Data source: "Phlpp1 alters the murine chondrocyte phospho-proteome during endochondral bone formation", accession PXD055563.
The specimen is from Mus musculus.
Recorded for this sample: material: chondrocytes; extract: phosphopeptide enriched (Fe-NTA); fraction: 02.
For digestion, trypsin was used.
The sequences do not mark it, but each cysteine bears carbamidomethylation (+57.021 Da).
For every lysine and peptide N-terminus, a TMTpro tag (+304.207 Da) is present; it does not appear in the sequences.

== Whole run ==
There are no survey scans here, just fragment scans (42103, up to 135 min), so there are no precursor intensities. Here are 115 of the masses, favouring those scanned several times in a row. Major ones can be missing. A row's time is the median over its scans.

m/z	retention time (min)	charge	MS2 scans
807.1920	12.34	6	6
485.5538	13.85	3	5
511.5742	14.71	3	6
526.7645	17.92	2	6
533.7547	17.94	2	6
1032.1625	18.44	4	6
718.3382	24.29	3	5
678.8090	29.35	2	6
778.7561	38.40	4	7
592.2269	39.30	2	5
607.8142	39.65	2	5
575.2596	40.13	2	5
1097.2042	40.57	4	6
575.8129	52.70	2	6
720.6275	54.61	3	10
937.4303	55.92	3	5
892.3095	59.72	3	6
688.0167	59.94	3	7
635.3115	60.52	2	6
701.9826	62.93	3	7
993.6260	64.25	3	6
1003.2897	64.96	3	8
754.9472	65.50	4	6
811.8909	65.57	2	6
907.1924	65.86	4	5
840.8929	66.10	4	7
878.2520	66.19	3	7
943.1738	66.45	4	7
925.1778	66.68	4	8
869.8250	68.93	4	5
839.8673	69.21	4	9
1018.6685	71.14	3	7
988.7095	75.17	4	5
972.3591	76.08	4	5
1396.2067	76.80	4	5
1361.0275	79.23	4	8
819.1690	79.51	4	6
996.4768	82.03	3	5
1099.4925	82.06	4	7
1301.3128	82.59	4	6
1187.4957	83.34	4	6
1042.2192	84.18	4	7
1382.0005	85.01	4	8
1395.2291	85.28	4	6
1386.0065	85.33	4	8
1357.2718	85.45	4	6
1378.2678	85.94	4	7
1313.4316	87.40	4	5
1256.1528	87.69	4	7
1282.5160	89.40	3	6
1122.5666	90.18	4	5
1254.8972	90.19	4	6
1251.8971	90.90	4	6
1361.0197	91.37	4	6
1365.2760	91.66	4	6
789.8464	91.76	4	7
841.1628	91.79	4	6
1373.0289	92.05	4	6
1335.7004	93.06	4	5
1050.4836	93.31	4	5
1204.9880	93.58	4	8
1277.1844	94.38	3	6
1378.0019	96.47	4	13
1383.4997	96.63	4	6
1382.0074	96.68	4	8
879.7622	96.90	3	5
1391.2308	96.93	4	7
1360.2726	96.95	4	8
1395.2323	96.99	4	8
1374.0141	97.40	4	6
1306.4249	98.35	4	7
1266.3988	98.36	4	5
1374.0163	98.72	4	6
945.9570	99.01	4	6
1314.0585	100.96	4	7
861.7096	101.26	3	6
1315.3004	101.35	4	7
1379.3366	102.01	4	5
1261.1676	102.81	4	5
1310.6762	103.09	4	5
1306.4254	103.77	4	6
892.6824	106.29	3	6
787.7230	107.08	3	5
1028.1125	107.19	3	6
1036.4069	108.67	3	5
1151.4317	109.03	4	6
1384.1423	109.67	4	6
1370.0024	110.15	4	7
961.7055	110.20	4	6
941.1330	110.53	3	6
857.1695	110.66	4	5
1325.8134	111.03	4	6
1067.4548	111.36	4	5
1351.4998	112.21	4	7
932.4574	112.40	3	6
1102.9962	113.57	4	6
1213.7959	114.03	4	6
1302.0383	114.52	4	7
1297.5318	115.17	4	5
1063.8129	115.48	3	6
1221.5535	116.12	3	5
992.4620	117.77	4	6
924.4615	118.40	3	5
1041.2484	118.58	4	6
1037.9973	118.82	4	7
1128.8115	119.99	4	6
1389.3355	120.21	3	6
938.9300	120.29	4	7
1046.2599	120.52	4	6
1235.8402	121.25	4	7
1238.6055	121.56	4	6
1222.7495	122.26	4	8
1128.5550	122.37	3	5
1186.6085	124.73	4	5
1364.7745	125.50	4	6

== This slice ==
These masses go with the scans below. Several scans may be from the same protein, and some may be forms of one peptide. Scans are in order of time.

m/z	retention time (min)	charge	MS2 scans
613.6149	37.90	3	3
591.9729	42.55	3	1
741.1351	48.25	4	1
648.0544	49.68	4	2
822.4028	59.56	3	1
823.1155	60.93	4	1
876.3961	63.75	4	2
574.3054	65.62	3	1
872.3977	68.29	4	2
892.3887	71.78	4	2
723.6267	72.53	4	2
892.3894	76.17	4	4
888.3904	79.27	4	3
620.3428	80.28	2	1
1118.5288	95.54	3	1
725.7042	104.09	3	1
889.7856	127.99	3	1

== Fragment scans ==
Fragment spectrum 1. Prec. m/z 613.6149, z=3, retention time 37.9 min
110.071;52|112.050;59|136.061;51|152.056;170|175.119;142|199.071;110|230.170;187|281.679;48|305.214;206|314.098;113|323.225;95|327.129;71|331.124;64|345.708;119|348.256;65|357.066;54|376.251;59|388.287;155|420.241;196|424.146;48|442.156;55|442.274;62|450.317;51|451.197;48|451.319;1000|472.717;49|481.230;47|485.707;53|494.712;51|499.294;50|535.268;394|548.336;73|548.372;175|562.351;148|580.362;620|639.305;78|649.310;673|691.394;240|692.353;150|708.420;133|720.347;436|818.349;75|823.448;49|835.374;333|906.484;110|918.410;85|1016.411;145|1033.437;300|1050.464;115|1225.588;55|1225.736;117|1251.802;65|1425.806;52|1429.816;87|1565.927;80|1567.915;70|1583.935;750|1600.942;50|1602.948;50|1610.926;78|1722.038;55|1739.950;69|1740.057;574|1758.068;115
Annotation:
451.319 y1+
580.362 y2+
708.420 y3+
823.448 y4+
420.241 b1+
535.268 b2+
649.310 b3+
720.347 b4+
835.374 b5+
562.351 y2-H2O+
281.679 y2-H2O++
691.394 y3-NH3+
345.708 y3-H2O++
906.484 y5-H3PO4+
818.349 b5-NH3+
918.410 b6-H3PO4+
1033.437 b7-H3PO4+
692.353 a4+
305.214 cleaved tag
Putative IDs:
- DDNADT(ph)DQEK, probability 0.99
Protein: Kinesin-like protein KIF21A (Kif21a, Q9QXL2)

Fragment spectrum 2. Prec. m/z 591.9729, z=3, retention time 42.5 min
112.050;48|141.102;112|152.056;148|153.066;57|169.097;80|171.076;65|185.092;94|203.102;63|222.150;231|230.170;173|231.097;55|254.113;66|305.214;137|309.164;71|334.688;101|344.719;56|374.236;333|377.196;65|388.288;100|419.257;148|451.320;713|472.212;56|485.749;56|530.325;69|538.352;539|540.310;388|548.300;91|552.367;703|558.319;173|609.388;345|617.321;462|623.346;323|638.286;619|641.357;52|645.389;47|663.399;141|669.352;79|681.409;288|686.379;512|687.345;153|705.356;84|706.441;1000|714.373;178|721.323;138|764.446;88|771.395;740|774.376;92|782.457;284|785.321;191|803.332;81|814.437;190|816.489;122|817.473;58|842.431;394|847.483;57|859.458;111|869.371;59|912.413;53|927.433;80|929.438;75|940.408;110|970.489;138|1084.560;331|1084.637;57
Annotation:
451.320 y1+
538.352 y2+
609.388 y3+
706.441 y4+
419.257 b1+
548.300 b2+
869.371 b5+
940.408 b6+
344.719 y4-H2O++
816.489 y5-H2O+
817.473 y5-NH3+
617.321 b3-H3PO4+
714.373 b4-H3PO4+
771.395 b5-H3PO4+
842.431 b6-H3PO4+
970.489 b7-H3PO4+
912.413 a6+
141.102 internal PA-CO
169.097 internal PA
305.214 cleaved tag
Putative IDs:
- NES(ph)PGAQPASK, probability 0.99
Protein: Regulator of G-protein signaling 3 (Rgs3, Q9DC04)

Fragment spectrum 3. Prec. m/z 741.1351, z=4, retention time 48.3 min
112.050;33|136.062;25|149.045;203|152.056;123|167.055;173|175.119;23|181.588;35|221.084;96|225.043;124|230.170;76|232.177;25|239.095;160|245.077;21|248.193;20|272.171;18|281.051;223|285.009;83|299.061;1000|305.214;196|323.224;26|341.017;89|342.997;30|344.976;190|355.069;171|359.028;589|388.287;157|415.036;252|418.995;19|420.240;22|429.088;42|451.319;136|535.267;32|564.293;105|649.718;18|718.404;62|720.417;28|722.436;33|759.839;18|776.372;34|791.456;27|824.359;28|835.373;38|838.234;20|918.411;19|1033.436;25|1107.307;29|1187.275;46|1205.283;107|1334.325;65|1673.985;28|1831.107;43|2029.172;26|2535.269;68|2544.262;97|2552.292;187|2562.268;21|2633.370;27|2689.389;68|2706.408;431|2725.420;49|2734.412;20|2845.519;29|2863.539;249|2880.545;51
Relative to scan 1, this peptide measures about 1122.69 Da heavier. The peaks in common include that scan's b1+, b2+, b5+ and y1+. Moved by the same mass: scan 1's y3+ to 1831.107 (y7+ here).
Annotation:
451.319 y1+
1831.107 y7+
420.240 b1+
535.267 b2+
835.373 b5+
2029.172 y9-H3PO4+
918.411 b6-H3PO4+
1033.436 b7-H3PO4+
305.214 cleaved tag
Putative IDs:
- DDNADT(ph)DQEKKEEK, probability 0.90
Protein: Kinesin-like protein KIF21A (Kif21a, Q9QXL2)

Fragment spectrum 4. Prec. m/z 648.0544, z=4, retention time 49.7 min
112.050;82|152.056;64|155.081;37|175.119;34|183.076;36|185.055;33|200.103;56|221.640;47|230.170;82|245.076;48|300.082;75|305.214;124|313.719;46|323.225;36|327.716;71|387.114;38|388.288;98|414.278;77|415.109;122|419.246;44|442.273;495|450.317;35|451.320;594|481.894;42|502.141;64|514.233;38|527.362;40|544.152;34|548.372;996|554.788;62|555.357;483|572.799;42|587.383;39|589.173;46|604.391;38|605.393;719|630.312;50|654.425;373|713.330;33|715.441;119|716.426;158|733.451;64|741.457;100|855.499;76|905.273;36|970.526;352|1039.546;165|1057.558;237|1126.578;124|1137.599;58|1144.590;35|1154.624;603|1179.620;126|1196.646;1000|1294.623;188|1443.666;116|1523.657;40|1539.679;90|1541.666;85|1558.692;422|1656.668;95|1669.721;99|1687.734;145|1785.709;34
Annotation:
451.320 y1+
548.372 y2+
605.393 y3+
733.451 y4+
442.273 b1+
221.640 b1++
555.357 b2+
654.425 b3+
327.716 b3++
741.457 b4+
855.499 b5+
970.526 b6+
1057.558 b7+
1144.590 b8+
572.799 b8++
630.312 b9++
1656.668 b12+
1785.709 b13+
587.383 y3-H2O+
715.441 y4-H2O+
716.426 y4-NH3+
419.246 b5-H2O++
1039.546 b7-H2O+
1126.578 b8-H2O+
1443.666 b11-H3PO4+
1558.692 b12-H3PO4+
1687.734 b13-H3PO4+
414.278 a1+
527.362 a2+
155.081 internal GP
200.103 internal AQ
245.076 internal DE
305.214 cleaved tag
Putative IDs:
- HIVSNDSSDS(ph)DDEAQGPK, probability 0.99
Protein: Cytosolic phospholipase A2 (Pla2g4a, P47713)

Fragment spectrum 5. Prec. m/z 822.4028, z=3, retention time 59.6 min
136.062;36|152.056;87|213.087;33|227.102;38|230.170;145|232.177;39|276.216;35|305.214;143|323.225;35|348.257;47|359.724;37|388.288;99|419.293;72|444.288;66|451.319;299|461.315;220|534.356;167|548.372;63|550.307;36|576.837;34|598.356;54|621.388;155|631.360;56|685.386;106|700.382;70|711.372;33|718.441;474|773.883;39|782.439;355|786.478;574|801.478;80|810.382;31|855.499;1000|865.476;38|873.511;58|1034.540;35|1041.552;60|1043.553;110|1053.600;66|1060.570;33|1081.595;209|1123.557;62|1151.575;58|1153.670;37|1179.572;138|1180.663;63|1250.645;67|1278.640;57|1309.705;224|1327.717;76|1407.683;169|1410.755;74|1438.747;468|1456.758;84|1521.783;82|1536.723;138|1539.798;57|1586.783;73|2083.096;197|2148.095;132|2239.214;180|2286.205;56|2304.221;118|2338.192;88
Annotation:
451.319 y1+
598.356 y2+
685.386 y3+
782.439 y4+
461.315 b1+
786.478 b4+
1179.572 b7+
1278.640 b8+
1407.683 b9+
1536.723 b10+
534.356 y2-CH4SO+
621.388 y3-CH4SO+
718.441 y4-CH4SO+
865.476 y5-CH4SO+
1123.557 y7-CH4SO+
855.499 b5-H3PO4+
1081.595 b7-H3PO4+
1180.663 b8-H3PO4+
1309.705 b9-H3PO4+
1438.747 b10-H3PO4+
1151.575 a7+
1250.645 a8+
227.102 internal PE
305.214 cleaved tag
Putative IDs:
- RPLDS(ph)PEVEEM(ox)PSM(ox)K, probability 0.99
Protein: Transcription initiation factor TFIID subunit 3 (Taf3, Q5HZG4)

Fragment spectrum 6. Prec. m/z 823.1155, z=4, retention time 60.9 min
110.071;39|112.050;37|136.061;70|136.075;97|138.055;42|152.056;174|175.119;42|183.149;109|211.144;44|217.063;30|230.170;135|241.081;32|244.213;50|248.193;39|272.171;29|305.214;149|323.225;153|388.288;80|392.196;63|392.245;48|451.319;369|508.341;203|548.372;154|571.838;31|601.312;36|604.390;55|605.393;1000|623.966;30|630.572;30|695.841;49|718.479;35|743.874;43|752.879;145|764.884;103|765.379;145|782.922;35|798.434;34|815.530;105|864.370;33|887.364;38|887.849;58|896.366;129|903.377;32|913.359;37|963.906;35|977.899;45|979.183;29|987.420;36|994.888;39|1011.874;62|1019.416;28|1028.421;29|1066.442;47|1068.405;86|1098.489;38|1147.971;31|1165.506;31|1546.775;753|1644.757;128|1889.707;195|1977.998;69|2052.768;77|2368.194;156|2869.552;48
Annotation:
451.319 y1+
508.341 y2+
605.393 y3+
718.479 y4+
815.530 y5+
1098.489 b7+
887.849 b12++
1889.707 b13+
2052.768 b14+
896.366 b13-H3PO4++
977.899 b14-H3PO4++
1028.421 b15-H3PO4++
1068.405 b15-H2O++
110.071 imm H
136.075 imm Y
305.214 cleaved tag
Putative IDs:
- LDSSEM(ox)DHS(ph)ENEDYTM(ox)SSPLPGK, probability 0.85
Protein: Sister chromatid cohesion protein PDS5 homolog B (Pds5b, Q4VA53)

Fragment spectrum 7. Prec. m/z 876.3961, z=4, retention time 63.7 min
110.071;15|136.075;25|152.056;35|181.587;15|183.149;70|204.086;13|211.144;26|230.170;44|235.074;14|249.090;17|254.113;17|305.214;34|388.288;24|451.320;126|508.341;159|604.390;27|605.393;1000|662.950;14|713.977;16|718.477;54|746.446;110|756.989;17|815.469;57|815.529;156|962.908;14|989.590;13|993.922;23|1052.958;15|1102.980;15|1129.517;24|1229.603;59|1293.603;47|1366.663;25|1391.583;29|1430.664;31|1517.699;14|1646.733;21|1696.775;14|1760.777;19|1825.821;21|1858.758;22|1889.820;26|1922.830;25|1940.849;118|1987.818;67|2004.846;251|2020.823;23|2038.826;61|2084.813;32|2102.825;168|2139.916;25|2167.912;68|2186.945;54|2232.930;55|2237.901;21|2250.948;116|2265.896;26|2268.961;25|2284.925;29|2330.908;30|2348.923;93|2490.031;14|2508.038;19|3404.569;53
Compared with scan 6, the neutral mass is about 213.12 Da heavier. The peaks in common include that scan's y1+, y2+, y3+, y4+ and y5+. Moved by the same mass: scan 6's b13+ to 2102.825 (b15+ here), b14+ to 2265.896 (b16+ here).
Annotation:
451.320 y1+
508.341 y2+
605.393 y3+
718.477 y4+
815.529 y5+
989.590 y7+
746.446 b4+
1129.517 b7+
1391.583 b9+
1858.758 b13+
2102.825 b15+
2265.896 b16+
815.469 b5-H3PO4+
1293.603 b9-H3PO4+
1430.664 b10-H3PO4+
1517.699 b11-H3PO4+
1646.733 b12-H3PO4+
1760.777 b13-H3PO4+
1889.820 b14-H3PO4+
2004.846 b15-H3PO4+
2038.826 b15-CH4SO+
2084.813 b15-H2O+
2167.912 b16-H3PO4+
2268.961 b17-H3PO4+
2348.923 b17-H2O+
2237.901 a16+
183.149 internal PL-CO
211.144 internal PL
235.074 internal M(ox)S
249.090 internal TM(ox)
110.071 imm H
136.075 imm Y
305.214 cleaved tag
Putative IDs:
- GRLDS(ph)SEM(ox)DHSENEDYTM(ox)SSPLPGK, probability 0.75
- GRLDSS(ph)EM(ox)DHSENEDYTM(ox)SSPLPGK, probability 0.20
Positional isomers that this scan does not fully resolve.
Protein: Sister chromatid cohesion protein PDS5 homolog B (Pds5b, Q4VA53)

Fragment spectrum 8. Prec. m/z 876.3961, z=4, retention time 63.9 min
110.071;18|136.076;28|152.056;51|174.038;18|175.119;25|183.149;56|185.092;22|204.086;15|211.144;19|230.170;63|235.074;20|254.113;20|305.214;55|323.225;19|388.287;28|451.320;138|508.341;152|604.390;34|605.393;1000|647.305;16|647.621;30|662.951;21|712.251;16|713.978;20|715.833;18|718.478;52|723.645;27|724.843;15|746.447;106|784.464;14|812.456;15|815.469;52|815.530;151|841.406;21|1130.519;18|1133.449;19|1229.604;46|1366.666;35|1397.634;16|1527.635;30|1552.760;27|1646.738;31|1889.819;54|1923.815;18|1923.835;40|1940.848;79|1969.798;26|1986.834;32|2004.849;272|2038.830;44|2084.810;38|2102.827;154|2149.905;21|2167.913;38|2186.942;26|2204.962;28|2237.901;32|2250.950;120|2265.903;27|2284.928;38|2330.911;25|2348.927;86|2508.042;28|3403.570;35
Compared with scan 6, this peptide measures about 213.12 Da heavier. Recurring here: scan 6's y1+, y2+, y3+, y4+ and y5+. Shifted by that mass: scan 6's b13+ to 2102.827 (b15+ here), b14+ to 2265.903 (b16+ here).
Annotation:
451.320 y1+
508.341 y2+
605.393 y3+
718.478 y4+
815.530 y5+
746.447 b4+
2102.827 b15+
2265.903 b16+
1133.449 b16++
815.469 b5-H3PO4+
647.305 b9-H3PO4++
715.833 b10-H3PO4++
1646.738 b12-H3PO4+
1889.819 b14-H3PO4+
1969.798 b14-H2O+
2004.849 b15-H3PO4+
2038.830 b15-CH4SO+
2084.810 b15-H2O+
2167.913 b16-H3PO4+
2348.927 b17-H2O+
2237.901 a16+
183.149 internal PL-CO
185.092 internal SP
211.144 internal PL
235.074 internal M(ox)S
110.071 imm H
136.076 imm Y
305.214 cleaved tag
Putative IDs:
- GRLDS(ph)SEM(ox)DHSENEDYTM(ox)SSPLPGK, probability 0.65
- GRLDSS(ph)EM(ox)DHSENEDYTM(ox)SSPLPGK, probability 0.30
Positional isomers that this scan does not fully resolve.
Protein: Sister chromatid cohesion protein PDS5 homolog B (Pds5b, Q4VA53)

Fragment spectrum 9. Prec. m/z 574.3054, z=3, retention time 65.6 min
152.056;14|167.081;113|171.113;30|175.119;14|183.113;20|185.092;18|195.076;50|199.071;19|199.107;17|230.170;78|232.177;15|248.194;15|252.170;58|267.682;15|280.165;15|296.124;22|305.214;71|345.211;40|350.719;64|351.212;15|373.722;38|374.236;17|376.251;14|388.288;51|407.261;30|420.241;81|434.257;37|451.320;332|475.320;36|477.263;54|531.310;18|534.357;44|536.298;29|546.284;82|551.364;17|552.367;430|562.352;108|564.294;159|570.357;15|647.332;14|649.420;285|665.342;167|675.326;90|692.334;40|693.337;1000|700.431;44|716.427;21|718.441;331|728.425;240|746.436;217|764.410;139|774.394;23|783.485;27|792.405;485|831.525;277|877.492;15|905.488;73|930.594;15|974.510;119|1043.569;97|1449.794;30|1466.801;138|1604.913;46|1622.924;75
Annotation:
451.320 y1+
552.367 y2+
649.420 y3+
420.241 b1+
477.263 b2+
564.294 b3+
693.337 b4+
792.405 b5+
905.488 b6+
534.357 y2-H2O+
267.682 y2-H2O++
718.441 y4-H3PO4+
831.525 y5-H3PO4+
930.594 y6-H3PO4+
546.284 b3-H2O+
675.326 b4-H2O+
774.394 b5-H2O+
974.510 b7-H3PO4+
536.298 a3+
665.342 a4+
764.410 a5+
877.492 a6+
171.113 internal PT-CO
199.107 internal PT
305.214 cleaved tag
Putative IDs:
- DGSEVLS(ph)PTK, probability 0.99
Protein: Zinc finger protein 335 (Znf335, A2A5K6)

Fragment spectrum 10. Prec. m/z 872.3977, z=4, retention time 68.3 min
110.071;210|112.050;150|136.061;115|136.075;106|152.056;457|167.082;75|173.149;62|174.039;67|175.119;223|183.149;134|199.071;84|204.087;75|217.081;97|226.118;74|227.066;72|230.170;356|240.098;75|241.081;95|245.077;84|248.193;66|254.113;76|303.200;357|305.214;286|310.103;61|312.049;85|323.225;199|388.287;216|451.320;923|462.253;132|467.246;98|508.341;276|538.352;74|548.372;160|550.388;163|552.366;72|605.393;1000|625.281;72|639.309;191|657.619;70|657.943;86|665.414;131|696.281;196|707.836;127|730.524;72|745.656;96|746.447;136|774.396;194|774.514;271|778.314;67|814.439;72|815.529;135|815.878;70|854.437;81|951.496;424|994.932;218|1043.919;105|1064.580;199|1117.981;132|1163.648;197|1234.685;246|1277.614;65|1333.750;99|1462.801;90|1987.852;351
Relative to scan 6, the neutral mass is about 197.13 Da heavier. Recurring here: scan 6's y1+, y2+, y3+ and y5+.
Annotation:
451.320 y1+
508.341 y2+
605.393 y3+
303.200 y3++
815.529 y5+
746.447 b4+
657.943 b14+++
1043.919 b15++
696.281 b15+++
1277.614 b9-H3PO4+
639.309 b9-H3PO4++
707.836 b10-H3PO4++
815.878 b12-H3PO4++
994.932 b15-H3PO4++
110.071 imm H
136.075 imm Y
305.214 cleaved tag
Putative IDs:
- GRLDSS(ph)EMDHSENEDYTM(ox)SSPLPGK, probability 0.50
- GRLDS(ph)SEMDHSENEDYTM(ox)SSPLPGK, probability 0.40
Positional isomers that this scan does not fully resolve.
Protein: Sister chromatid cohesion protein PDS5 homolog B (Pds5b, Q4VA53)

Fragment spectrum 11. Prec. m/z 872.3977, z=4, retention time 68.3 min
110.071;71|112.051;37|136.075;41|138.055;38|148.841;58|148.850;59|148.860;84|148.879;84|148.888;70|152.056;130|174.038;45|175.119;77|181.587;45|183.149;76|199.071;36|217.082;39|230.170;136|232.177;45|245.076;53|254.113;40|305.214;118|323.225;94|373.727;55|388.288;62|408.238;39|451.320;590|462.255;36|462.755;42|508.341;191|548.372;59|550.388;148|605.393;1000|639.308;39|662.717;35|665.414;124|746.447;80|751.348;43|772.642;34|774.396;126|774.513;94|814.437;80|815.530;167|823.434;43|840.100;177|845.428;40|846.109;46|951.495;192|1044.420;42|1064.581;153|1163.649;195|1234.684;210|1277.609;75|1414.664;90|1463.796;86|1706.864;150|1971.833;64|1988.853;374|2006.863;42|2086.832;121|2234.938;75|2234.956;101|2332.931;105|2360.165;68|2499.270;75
Compared with scan 6, the neutral mass is about 197.13 Da heavier. The peaks in common include that scan's y1+, y2+, y3+ and y5+. Shifted by that mass: scan 6's b13+ to 2086.832 (b15+ here).
Annotation:
451.320 y1+
508.341 y2+
605.393 y3+
815.530 y5+
746.447 b4+
373.727 b4++
2086.832 b15+
408.238 b5-H3PO4++
1277.609 b9-H3PO4+
639.308 b9-H3PO4++
1414.664 b10-H3PO4+
751.348 b11-H3PO4++
1988.853 b15-H3PO4+
2332.931 b17-H2O+
199.071 internal SE-H2O
217.082 internal SE
245.076 internal ED
110.071 imm H
136.075 imm Y
305.214 cleaved tag
Putative IDs:
- GRLDS(ph)SEMDHSENEDYTM(ox)SSPLPGK, probability 0.80
- GRLDSS(ph)EMDHSENEDYTM(ox)SSPLPGK, probability 0.10
Positional isomers that this scan does not fully resolve.
Protein: Sister chromatid cohesion protein PDS5 homolog B (Pds5b, Q4VA53)

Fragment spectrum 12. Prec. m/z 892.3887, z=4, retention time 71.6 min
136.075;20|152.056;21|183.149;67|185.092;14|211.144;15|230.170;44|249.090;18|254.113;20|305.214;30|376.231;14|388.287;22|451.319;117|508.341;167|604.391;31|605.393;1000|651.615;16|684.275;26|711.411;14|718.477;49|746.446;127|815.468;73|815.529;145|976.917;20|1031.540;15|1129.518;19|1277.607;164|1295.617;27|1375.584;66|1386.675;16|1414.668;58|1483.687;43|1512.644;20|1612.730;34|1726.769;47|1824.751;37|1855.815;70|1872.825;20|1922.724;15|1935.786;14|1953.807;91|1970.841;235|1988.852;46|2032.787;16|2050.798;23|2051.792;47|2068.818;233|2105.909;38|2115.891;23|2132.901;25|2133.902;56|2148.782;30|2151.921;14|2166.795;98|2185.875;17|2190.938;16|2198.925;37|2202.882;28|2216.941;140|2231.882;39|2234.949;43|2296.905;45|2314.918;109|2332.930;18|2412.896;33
Against scan 6, this peptide measures about 277.09 Da heavier. Recurring here: scan 6's y1+, y2+, y3+, y4+ and y5+. Shifted by that mass: that scan's b7+ to 1375.584 (b9+ here), b13+ to 2166.795 (b15+ here).
Annotation:
451.319 y1+
508.341 y2+
605.393 y3+
718.477 y4+
815.529 y5+
746.446 b4+
1129.518 b7+
1375.584 b9+
1512.644 b10+
1922.724 b13+
2166.795 b15+
815.468 b5-H3PO4+
1031.540 b7-H3PO4+
1277.607 b9-H3PO4+
1414.668 b10-H3PO4+
1824.751 b13-H3PO4+
1953.807 b14-H3PO4+
2068.818 b15-H3PO4+
2148.782 b15-H2O+
2231.882 b16-H3PO4+
2332.930 b17-H3PO4+
2412.896 b17-H2O+
183.149 internal PL-CO
185.092 internal SP
211.144 internal PL
249.090 internal TM(ox)
136.075 imm Y
305.214 cleaved tag
Putative IDs:
- GRLDS(ph)SEMDHS(ph)ENEDYTM(ox)SSPLPGK, probability 0.75
- GRLDSS(ph)EMDHS(ph)ENEDYTM(ox)SSPLPGK, probability 0.25
Positional isomers that this scan does not fully resolve.
Protein: Sister chromatid cohesion protein PDS5 homolog B (Pds5b, Q4VA53)

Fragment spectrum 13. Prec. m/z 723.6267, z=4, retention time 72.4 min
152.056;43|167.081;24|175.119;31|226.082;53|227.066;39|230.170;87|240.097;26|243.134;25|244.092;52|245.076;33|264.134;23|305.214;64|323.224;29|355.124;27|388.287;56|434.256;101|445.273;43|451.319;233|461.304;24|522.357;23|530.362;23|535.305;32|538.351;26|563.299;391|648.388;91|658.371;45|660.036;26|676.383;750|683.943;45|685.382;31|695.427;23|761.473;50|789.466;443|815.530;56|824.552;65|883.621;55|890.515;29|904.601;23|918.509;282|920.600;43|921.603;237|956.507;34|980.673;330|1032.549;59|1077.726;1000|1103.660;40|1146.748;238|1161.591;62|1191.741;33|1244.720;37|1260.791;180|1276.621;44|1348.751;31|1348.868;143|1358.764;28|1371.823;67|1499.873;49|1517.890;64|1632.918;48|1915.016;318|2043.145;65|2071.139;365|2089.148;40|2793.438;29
Annotation:
451.319 y1+
883.621 y2+
980.673 y3+
1077.726 y4+
1244.720 y5+
1358.764 y6+
434.256 b1+
563.299 b2+
676.383 b3+
789.466 b4+
918.509 b5+
1032.549 b6+
1161.591 b7+
1276.621 b8+
1146.748 y5-H3PO4+
1260.791 y6-H3PO4+
1517.890 y8-H3PO4+
1632.918 y9-H3PO4+
658.371 b3-H2O+
535.305 a2+
648.388 a3+
761.473 a4+
890.515 a5+
226.082 internal EN-H2O
227.066 internal ED-H2O
243.134 internal EL
244.092 internal EN
245.076 internal ED
530.362 internal PK
305.214 cleaved tag
Putative IDs:
- EELLENEDEQNS(ph)PPKK, probability 0.99
Protein: Sister chromatid cohesion protein PDS5 homolog B (Pds5b, Q4VA53)

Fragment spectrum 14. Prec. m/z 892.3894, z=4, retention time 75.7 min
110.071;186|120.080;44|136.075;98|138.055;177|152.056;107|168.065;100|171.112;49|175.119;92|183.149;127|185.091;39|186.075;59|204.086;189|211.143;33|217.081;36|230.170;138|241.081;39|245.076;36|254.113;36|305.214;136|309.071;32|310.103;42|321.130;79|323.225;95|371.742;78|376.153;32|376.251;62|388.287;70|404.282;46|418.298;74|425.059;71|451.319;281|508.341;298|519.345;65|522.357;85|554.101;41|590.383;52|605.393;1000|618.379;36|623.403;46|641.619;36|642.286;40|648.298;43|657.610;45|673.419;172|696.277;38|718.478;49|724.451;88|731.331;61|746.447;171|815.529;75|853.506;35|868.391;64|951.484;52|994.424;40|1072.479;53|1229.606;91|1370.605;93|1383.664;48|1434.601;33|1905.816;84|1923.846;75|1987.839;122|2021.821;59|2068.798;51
Annotation:
451.319 y1+
508.341 y2+
605.393 y3+
718.478 y4+
815.529 y5+
746.447 b4+
110.071 imm H
136.075 imm Y
305.214 cleaved tag
Putative IDs:
- GRLDSSEM(ox)DHSENEDYTMS(ph)S(ph)PLPGK, probability 0.25
- GRLDSSEM(ox)DHSENEDYT(ph)MSS(ph)PLPGK, probability 0.10
- GRLDSSEM(ox)DHS(ph)ENEDYTMSS(ph)PLPGK, probability 0.10
- GRLDSSEM(ox)DHSENEDY(ph)TMSS(ph)PLPGK, probability 0.10
Positional isomers that this scan does not fully resolve.
Protein: Sister chromatid cohesion protein PDS5 homolog B (Pds5b, Q4VA53), if the peptide is right

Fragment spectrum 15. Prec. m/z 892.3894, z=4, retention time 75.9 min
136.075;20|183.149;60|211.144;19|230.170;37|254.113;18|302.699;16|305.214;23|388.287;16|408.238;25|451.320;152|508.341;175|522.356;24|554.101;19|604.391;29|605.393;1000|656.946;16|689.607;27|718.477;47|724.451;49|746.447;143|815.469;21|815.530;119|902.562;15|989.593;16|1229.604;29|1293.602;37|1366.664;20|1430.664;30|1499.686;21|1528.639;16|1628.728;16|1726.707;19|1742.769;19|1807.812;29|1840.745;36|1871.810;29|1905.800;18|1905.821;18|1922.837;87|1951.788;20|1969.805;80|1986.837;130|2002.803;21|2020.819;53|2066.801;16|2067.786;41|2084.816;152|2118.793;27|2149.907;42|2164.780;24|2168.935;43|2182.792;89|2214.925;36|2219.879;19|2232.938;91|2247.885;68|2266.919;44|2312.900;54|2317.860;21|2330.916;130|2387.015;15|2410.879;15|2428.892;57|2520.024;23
Compared with scan 6, this peptide measures about 277.10 Da heavier. The peaks in common include that scan's y1+, y2+, y3+, y4+ and y5+.
Annotation:
451.320 y1+
508.341 y2+
605.393 y3+
718.477 y4+
815.530 y5+
902.562 y6+
989.593 y7+
746.447 b4+
1528.639 b10+
2182.792 b15+
815.469 b5-H3PO4+
408.238 b5-H3PO4++
1293.602 b9-H3PO4+
1430.664 b10-H3PO4+
1726.707 b12-H3PO4+
1840.745 b13-H3PO4+
1969.805 b14-H3PO4+
2084.816 b15-H3PO4+
2118.793 b15-CH4SO+
2164.780 b15-H2O+
2247.885 b16-H3PO4+
2428.892 b17-H2O+
183.149 internal PL-CO
211.144 internal PL
136.075 imm Y
305.214 cleaved tag
Putative IDs:
- GRLDS(ph)SEM(ox)DHS(ph)ENEDYTMSSPLPGK, probability 0.90
- GRLDSS(ph)EM(ox)DHS(ph)ENEDYTMSSPLPGK, probability 0.05
Positional isomers that this scan does not fully resolve.
Protein: Sister chromatid cohesion protein PDS5 homolog B (Pds5b, Q4VA53)

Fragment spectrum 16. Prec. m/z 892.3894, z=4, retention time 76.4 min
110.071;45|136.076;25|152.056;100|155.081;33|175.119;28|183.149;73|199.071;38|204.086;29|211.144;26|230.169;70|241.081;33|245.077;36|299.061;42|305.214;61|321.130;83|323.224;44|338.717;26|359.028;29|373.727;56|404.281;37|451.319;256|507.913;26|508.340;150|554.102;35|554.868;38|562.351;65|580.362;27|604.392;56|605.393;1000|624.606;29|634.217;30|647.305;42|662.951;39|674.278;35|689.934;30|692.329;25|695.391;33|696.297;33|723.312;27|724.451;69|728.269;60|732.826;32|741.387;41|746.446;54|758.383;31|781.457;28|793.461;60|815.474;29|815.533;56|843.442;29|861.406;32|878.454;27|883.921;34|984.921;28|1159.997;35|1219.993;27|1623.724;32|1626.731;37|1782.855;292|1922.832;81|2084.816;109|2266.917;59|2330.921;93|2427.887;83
Annotation:
451.319 y1+
508.340 y2+
605.393 y3+
815.533 y5+
746.446 b4+
373.727 b4++
815.474 b5-H2O+
110.071 imm H
136.076 imm Y
305.214 cleaved tag
Putative IDs:
- GRLDSSEMDHSENEDYTM(ox)S(ph)S(ph)PLPGK, probability 0.15
- GRLDS(ph)S(ph)EM(ox)DHSENEDYTMSSPLPGK, probability 0.10
- GRLDSSEMDHSENEDYT(ph)M(ox)SS(ph)PLPGK, probability 0.05
- GRLDSSEMDHSENEDY(ph)TM(ox)SS(ph)PLPGK, probability 0.05
Positional isomers that this scan does not fully resolve.
Protein: Sister chromatid cohesion protein PDS5 homolog B (Pds5b, Q4VA53), if the peptide is right

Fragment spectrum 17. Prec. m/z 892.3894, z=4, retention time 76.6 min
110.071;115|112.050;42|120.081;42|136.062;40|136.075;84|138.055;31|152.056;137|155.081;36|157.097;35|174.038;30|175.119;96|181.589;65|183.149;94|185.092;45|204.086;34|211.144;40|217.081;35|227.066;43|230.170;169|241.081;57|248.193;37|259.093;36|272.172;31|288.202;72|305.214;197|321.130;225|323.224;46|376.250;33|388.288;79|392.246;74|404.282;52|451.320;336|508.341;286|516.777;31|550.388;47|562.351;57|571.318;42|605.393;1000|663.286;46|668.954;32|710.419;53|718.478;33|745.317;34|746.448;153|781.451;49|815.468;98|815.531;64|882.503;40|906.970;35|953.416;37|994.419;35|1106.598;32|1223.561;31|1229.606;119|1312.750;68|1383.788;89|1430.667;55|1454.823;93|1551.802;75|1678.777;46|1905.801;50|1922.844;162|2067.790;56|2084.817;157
Annotation:
451.320 y1+
508.341 y2+
605.393 y3+
718.478 y4+
815.531 y5+
746.448 b4+
815.468 b5-H3PO4+
2084.817 b15-H3PO4+
155.081 internal PG
157.097 internal SP-CO
183.149 internal PL-CO
185.092 internal SP
211.144 internal PL
217.081 internal SE
110.071 imm H
136.075 imm Y
305.214 cleaved tag
Putative IDs:
- GRLDS(ph)S(ph)EM(ox)DHSENEDYTMSSPLPGK, probability 0.25
- GRLDSSEMDHSENEDYTM(ox)S(ph)S(ph)PLPGK, probability 0.15
- GRLDSSEMDHSENEDYT(ph)M(ox)SS(ph)PLPGK, probability 0.10
- GRLDSSEMDHSENEDY(ph)TM(ox)SS(ph)PLPGK, probability 0.05
Positional isomers that this scan does not fully resolve.
Protein: Sister chromatid cohesion protein PDS5 homolog B (Pds5b, Q4VA53), if the peptide is right

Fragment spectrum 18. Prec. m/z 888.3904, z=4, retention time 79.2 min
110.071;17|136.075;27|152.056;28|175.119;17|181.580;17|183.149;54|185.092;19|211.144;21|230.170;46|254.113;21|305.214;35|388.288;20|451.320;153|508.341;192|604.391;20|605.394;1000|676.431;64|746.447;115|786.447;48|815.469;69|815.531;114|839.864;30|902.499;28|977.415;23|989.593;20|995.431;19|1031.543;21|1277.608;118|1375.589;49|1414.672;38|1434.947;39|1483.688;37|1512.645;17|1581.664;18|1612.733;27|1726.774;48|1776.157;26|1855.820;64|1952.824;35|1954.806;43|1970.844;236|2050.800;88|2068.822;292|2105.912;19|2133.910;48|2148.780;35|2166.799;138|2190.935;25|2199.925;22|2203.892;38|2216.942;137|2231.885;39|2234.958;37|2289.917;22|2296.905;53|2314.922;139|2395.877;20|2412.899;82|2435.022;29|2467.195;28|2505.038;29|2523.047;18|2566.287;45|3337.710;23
Against scan 15, the neutral mass is about 16.00 Da lighter. The peaks in common include that scan's b4+, y1+, y2+, y3+, y5+ and y7+. Shifted by that mass: that scan's b10+ to 1512.645, b15+ to 2166.799.
Annotation:
451.320 y1+
508.341 y2+
605.394 y3+
815.531 y5+
989.593 y7+
746.447 b4+
1375.589 b9+
1512.645 b10+
2166.799 b15+
815.469 b5-H3PO4+
902.499 b6-H3PO4+
1031.543 b7-H3PO4+
1277.608 b9-H3PO4+
1414.672 b10-H3PO4+
1581.664 b11-H3PO4+
2068.822 b15-H3PO4+
2148.780 b15-H2O+
2231.885 b16-H3PO4+
2412.899 b17-H2O+
183.149 internal PL-CO
185.092 internal SP
211.144 internal PL
110.071 imm H
136.075 imm Y
305.214 cleaved tag
Putative IDs:
- GRLDS(ph)SEMDHS(ph)ENEDYTMSSPLPGK, probability 0.70
- GRLDSS(ph)EMDHS(ph)ENEDYTMSSPLPGK, probability 0.30
Positional isomers that this scan does not fully resolve.
Protein: Sister chromatid cohesion protein PDS5 homolog B (Pds5b, Q4VA53)

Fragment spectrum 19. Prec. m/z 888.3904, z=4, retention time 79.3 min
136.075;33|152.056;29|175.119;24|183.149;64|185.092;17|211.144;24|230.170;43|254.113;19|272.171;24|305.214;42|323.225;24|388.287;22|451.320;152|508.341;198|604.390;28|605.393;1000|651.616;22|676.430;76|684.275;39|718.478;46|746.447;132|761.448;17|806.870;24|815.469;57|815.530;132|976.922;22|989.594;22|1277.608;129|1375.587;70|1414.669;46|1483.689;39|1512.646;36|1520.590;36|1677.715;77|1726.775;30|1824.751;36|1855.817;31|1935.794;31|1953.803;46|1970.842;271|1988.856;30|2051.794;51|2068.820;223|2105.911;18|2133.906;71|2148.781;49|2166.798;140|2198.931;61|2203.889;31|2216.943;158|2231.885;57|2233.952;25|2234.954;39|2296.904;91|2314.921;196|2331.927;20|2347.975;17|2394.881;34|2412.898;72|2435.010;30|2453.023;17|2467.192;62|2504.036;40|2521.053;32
Relative to scan 15, the neutral mass is about 16.00 Da lighter. Recurring here: scan 15's b4+, y1+, y2+, y3+, y4+, y5+ and y7+. Moved by the same mass: that scan's b10+ to 1512.646, b15+ to 2166.798.
Annotation:
451.320 y1+
508.341 y2+
605.393 y3+
718.478 y4+
815.530 y5+
989.594 y7+
746.447 b4+
1375.587 b9+
1512.646 b10+
2166.798 b15+
815.469 b5-H3PO4+
1277.608 b9-H3PO4+
1414.669 b10-H3PO4+
1824.751 b13-H3PO4+
1953.803 b14-H3PO4+
2068.820 b15-H3PO4+
2148.781 b15-H2O+
2231.885 b16-H3PO4+
2412.898 b17-H2O+
183.149 internal PL-CO
185.092 internal SP
211.144 internal PL
136.075 imm Y
305.214 cleaved tag
Putative IDs:
- GRLDS(ph)SEMDHS(ph)ENEDYTMSSPLPGK, probability 0.65
- GRLDSS(ph)EMDHS(ph)ENEDYTMSSPLPGK, probability 0.35
Positional isomers that this scan does not fully resolve.
Protein: Sister chromatid cohesion protein PDS5 homolog B (Pds5b, Q4VA53)

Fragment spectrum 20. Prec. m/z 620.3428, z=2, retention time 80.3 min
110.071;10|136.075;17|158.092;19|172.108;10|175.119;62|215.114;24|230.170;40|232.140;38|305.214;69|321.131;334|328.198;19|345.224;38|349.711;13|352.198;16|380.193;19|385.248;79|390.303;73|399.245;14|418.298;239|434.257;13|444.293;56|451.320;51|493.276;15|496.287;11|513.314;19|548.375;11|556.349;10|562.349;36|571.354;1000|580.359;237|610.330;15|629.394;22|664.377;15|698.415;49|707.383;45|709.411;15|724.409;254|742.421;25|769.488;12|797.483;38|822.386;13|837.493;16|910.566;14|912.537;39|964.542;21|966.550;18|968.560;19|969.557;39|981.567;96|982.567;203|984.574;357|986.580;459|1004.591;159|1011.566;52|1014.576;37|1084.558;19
Annotation:
175.119 y1+
232.140 y2+
345.224 y3+
444.293 y4+
822.386 y7+
418.298 b1+
629.394 b3+
158.092 y1-NH3+
215.114 y2-NH3+
328.198 y3-NH3+
513.314 y5-H3PO4+
724.409 y7-H3PO4+
698.415 b4-H3PO4+
797.483 b5-H3PO4+
910.566 b6-H3PO4+
390.303 a1+
571.354 precursor-H3PO4++
305.214 cleaved tag
Putative IDs:
- LPNS(ph)VLGR, probability 0.99
Protein: EH domain-containing protein 2 (Ehd2, Q8BH64)

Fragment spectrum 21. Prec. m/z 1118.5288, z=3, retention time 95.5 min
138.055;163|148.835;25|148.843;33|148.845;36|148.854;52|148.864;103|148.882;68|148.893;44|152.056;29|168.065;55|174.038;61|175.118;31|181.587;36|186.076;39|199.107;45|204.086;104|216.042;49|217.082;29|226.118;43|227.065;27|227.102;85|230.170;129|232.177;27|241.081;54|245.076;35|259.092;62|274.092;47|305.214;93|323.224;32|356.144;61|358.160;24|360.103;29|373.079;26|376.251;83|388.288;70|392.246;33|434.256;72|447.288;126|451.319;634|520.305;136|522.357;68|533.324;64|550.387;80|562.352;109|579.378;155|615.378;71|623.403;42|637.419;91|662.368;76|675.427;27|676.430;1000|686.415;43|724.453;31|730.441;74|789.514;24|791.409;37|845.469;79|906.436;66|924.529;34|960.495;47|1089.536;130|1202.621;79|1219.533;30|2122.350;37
Annotation:
451.319 y1+
550.387 y2+
637.419 y3+
924.529 y6+
392.246 b1+
520.305 b2+
730.441 b4+
845.469 b5+
960.495 b6+
1089.536 b7+
1202.621 b8+
356.144 internal PEE
358.160 internal DEI
360.103 internal DDE
216.042 imm Y(ph)
305.214 cleaved tag
Putative IDs:
- SQPIDDEIY(ph)EELPEEEEDTASVK, probability 0.90
- SQPIDDEIYEELPEEEEDT(ph)ASVK, probability 0.10
Positional isomers that this scan does not fully resolve.
Protein: Src kinase-associated phosphoprotein 2 (Skap2, Q3UND0)

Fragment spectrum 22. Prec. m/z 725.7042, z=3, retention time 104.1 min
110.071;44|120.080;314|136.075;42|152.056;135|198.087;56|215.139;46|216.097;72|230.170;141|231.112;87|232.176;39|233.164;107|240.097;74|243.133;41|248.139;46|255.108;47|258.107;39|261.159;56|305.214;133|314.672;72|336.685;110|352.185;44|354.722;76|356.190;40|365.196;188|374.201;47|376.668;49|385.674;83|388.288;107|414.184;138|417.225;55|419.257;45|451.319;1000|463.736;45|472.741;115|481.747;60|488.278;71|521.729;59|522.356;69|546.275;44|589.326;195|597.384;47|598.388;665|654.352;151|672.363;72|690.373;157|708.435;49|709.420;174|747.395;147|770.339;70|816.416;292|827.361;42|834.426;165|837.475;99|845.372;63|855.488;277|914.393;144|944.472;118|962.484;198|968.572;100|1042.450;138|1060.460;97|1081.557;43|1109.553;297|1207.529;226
Annotation:
451.319 y1+
598.388 y2+
855.488 y4+
968.572 y5+
419.257 b2+
845.372 b6+
1060.460 b8+
1207.529 b9+
708.435 y3-H2O+
709.420 y3-NH3+
837.475 y4-H2O+
488.278 b3-H3PO4+
589.326 b4-H3PO4+
690.373 b5-H3PO4+
770.339 b5-H2O+
747.395 b6-H3PO4+
827.361 b6-H2O+
834.426 b7-H3PO4+
914.393 b7-H2O+
962.484 b8-H3PO4+
1042.450 b8-H2O+
1109.553 b9-H3PO4+
198.087 internal SQ-H2O
215.139 internal LE-CO
216.097 internal SQ
233.164 internal FL-CO
240.097 internal EQ-H2O
243.133 internal LE
258.107 internal EQ
261.159 internal FL
120.080 imm F
305.214 cleaved tag
Putative IDs:
- GGS(ph)TTGSQFLEQFK, probability 0.90
- GGST(ph)TGSQFLEQFK, probability 0.10
Positional isomers that this scan does not fully resolve.
Protein: Ubiquitin-associated protein 2-like (Ubap2l, Q80X50)

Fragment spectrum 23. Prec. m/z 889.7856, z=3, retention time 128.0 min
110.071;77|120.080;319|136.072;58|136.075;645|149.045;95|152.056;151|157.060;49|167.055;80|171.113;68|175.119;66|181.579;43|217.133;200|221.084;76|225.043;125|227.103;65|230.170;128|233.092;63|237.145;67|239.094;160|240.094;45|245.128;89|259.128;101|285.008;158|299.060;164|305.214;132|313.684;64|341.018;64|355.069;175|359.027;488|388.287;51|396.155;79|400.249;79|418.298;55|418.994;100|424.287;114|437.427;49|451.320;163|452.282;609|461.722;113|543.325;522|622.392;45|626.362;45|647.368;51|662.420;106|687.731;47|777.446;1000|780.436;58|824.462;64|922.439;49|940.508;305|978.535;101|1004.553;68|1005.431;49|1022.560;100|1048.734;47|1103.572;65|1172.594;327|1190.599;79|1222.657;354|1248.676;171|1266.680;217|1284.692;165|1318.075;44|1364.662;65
Annotation:
175.119 y1+
543.325 y5+
922.439 y8+
461.722 y8++
1364.662 y12+
452.282 b1+
662.420 b3+
777.446 b4+
940.508 b5+
1103.572 b6+
1190.599 b7+
626.362 y6-H3PO4+
313.684 y6-H3PO4++
824.462 y8-H3PO4+
1022.560 y10-H3PO4+
1266.680 y12-H3PO4+
1172.594 b7-H2O+
424.287 a1+
217.133 internal PF-CO
245.128 internal PF
120.080 imm F
136.075 imm Y
305.214 cleaved tag
Putative IDs:
- FPLDYYSIPFPTPTT(ph)PLTGR, probability 0.98
Protein: Ubiquitin-associated protein 2-like (Ubap2l, Q80X50)

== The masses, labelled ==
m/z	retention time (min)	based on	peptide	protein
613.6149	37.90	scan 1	DDNADT(ph)DQEK	Kif21a
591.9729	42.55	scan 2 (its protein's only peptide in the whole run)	NES(ph)PGAQPASK	Rgs3 (rests on one peptide)
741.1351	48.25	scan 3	DDNADT(ph)DQEKKEEK	Kif21a
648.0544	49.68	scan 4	HIVSNDSSDS(ph)DDEAQGPK	Pla2g4a
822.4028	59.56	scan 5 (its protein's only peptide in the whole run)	RPLDS(ph)PEVEEM(ox)PSM(ox)K	Taf3 (rests on one peptide)
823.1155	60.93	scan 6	LDSSEM(ox)DHS(ph)ENEDYTM(ox)SSPLPGK	Pds5b
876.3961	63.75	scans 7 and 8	GRLDS(ph)SEM(ox)DHSENEDYTM(ox)SSPLPGK (site uncertain)	Pds5b
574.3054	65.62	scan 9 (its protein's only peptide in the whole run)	DGSEVLS(ph)PTK	Znf335 (rests on one peptide)
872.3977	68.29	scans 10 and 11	GRLDS(ph)SEMDHSENEDYTM(ox)SSPLPGK (site uncertain)	Pds5b
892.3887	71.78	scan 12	GRLDS(ph)SEMDHS(ph)ENEDYTM(ox)SSPLPGK (site uncertain)	Pds5b
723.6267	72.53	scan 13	EELLENEDEQNS(ph)PPKK	Pds5b
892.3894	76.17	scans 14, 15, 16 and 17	GRLDS(ph)SEM(ox)DHS(ph)ENEDYTMSSPLPGK (site uncertain)	Pds5b
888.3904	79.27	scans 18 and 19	GRLDS(ph)SEMDHS(ph)ENEDYTMSSPLPGK (site uncertain)	Pds5b
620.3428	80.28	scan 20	LPNS(ph)VLGR	Ehd2
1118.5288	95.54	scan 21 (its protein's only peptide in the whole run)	SQPIDDEIY(ph)EELPEEEEDTASVK (site uncertain)	Skap2 (rests on one peptide)
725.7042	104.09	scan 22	GGS(ph)TTGSQFLEQFK (site uncertain)	Ubap2l
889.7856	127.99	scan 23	FPLDYYSIPFPTPTT(ph)PLTGR	Ubap2l

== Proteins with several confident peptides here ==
- Scans 1 and 3: 2 peptides of Kinesin-like protein KIF21A (Kif21a, Q9QXL2). These scans cover residues 576-589 of its 1672 residues.
- Scans 6, 7, 8, 10, 11, 12, 13, 15, 18 and 19: 3 peptides of Sister chromatid cohesion protein PDS5 homolog B (Pds5b, Q4VA53). These scans cover residues 1172-1196 and 1270-1285 of its 1446 residues. Scans 14, 16 and 17 may belong here too.
- Scans 22 and 23: 2 peptides of Ubiquitin-associated protein 2-like (Ubap2l, Q80X50). These scans cover residues 374-387 and 850-869 of its 1107 residues.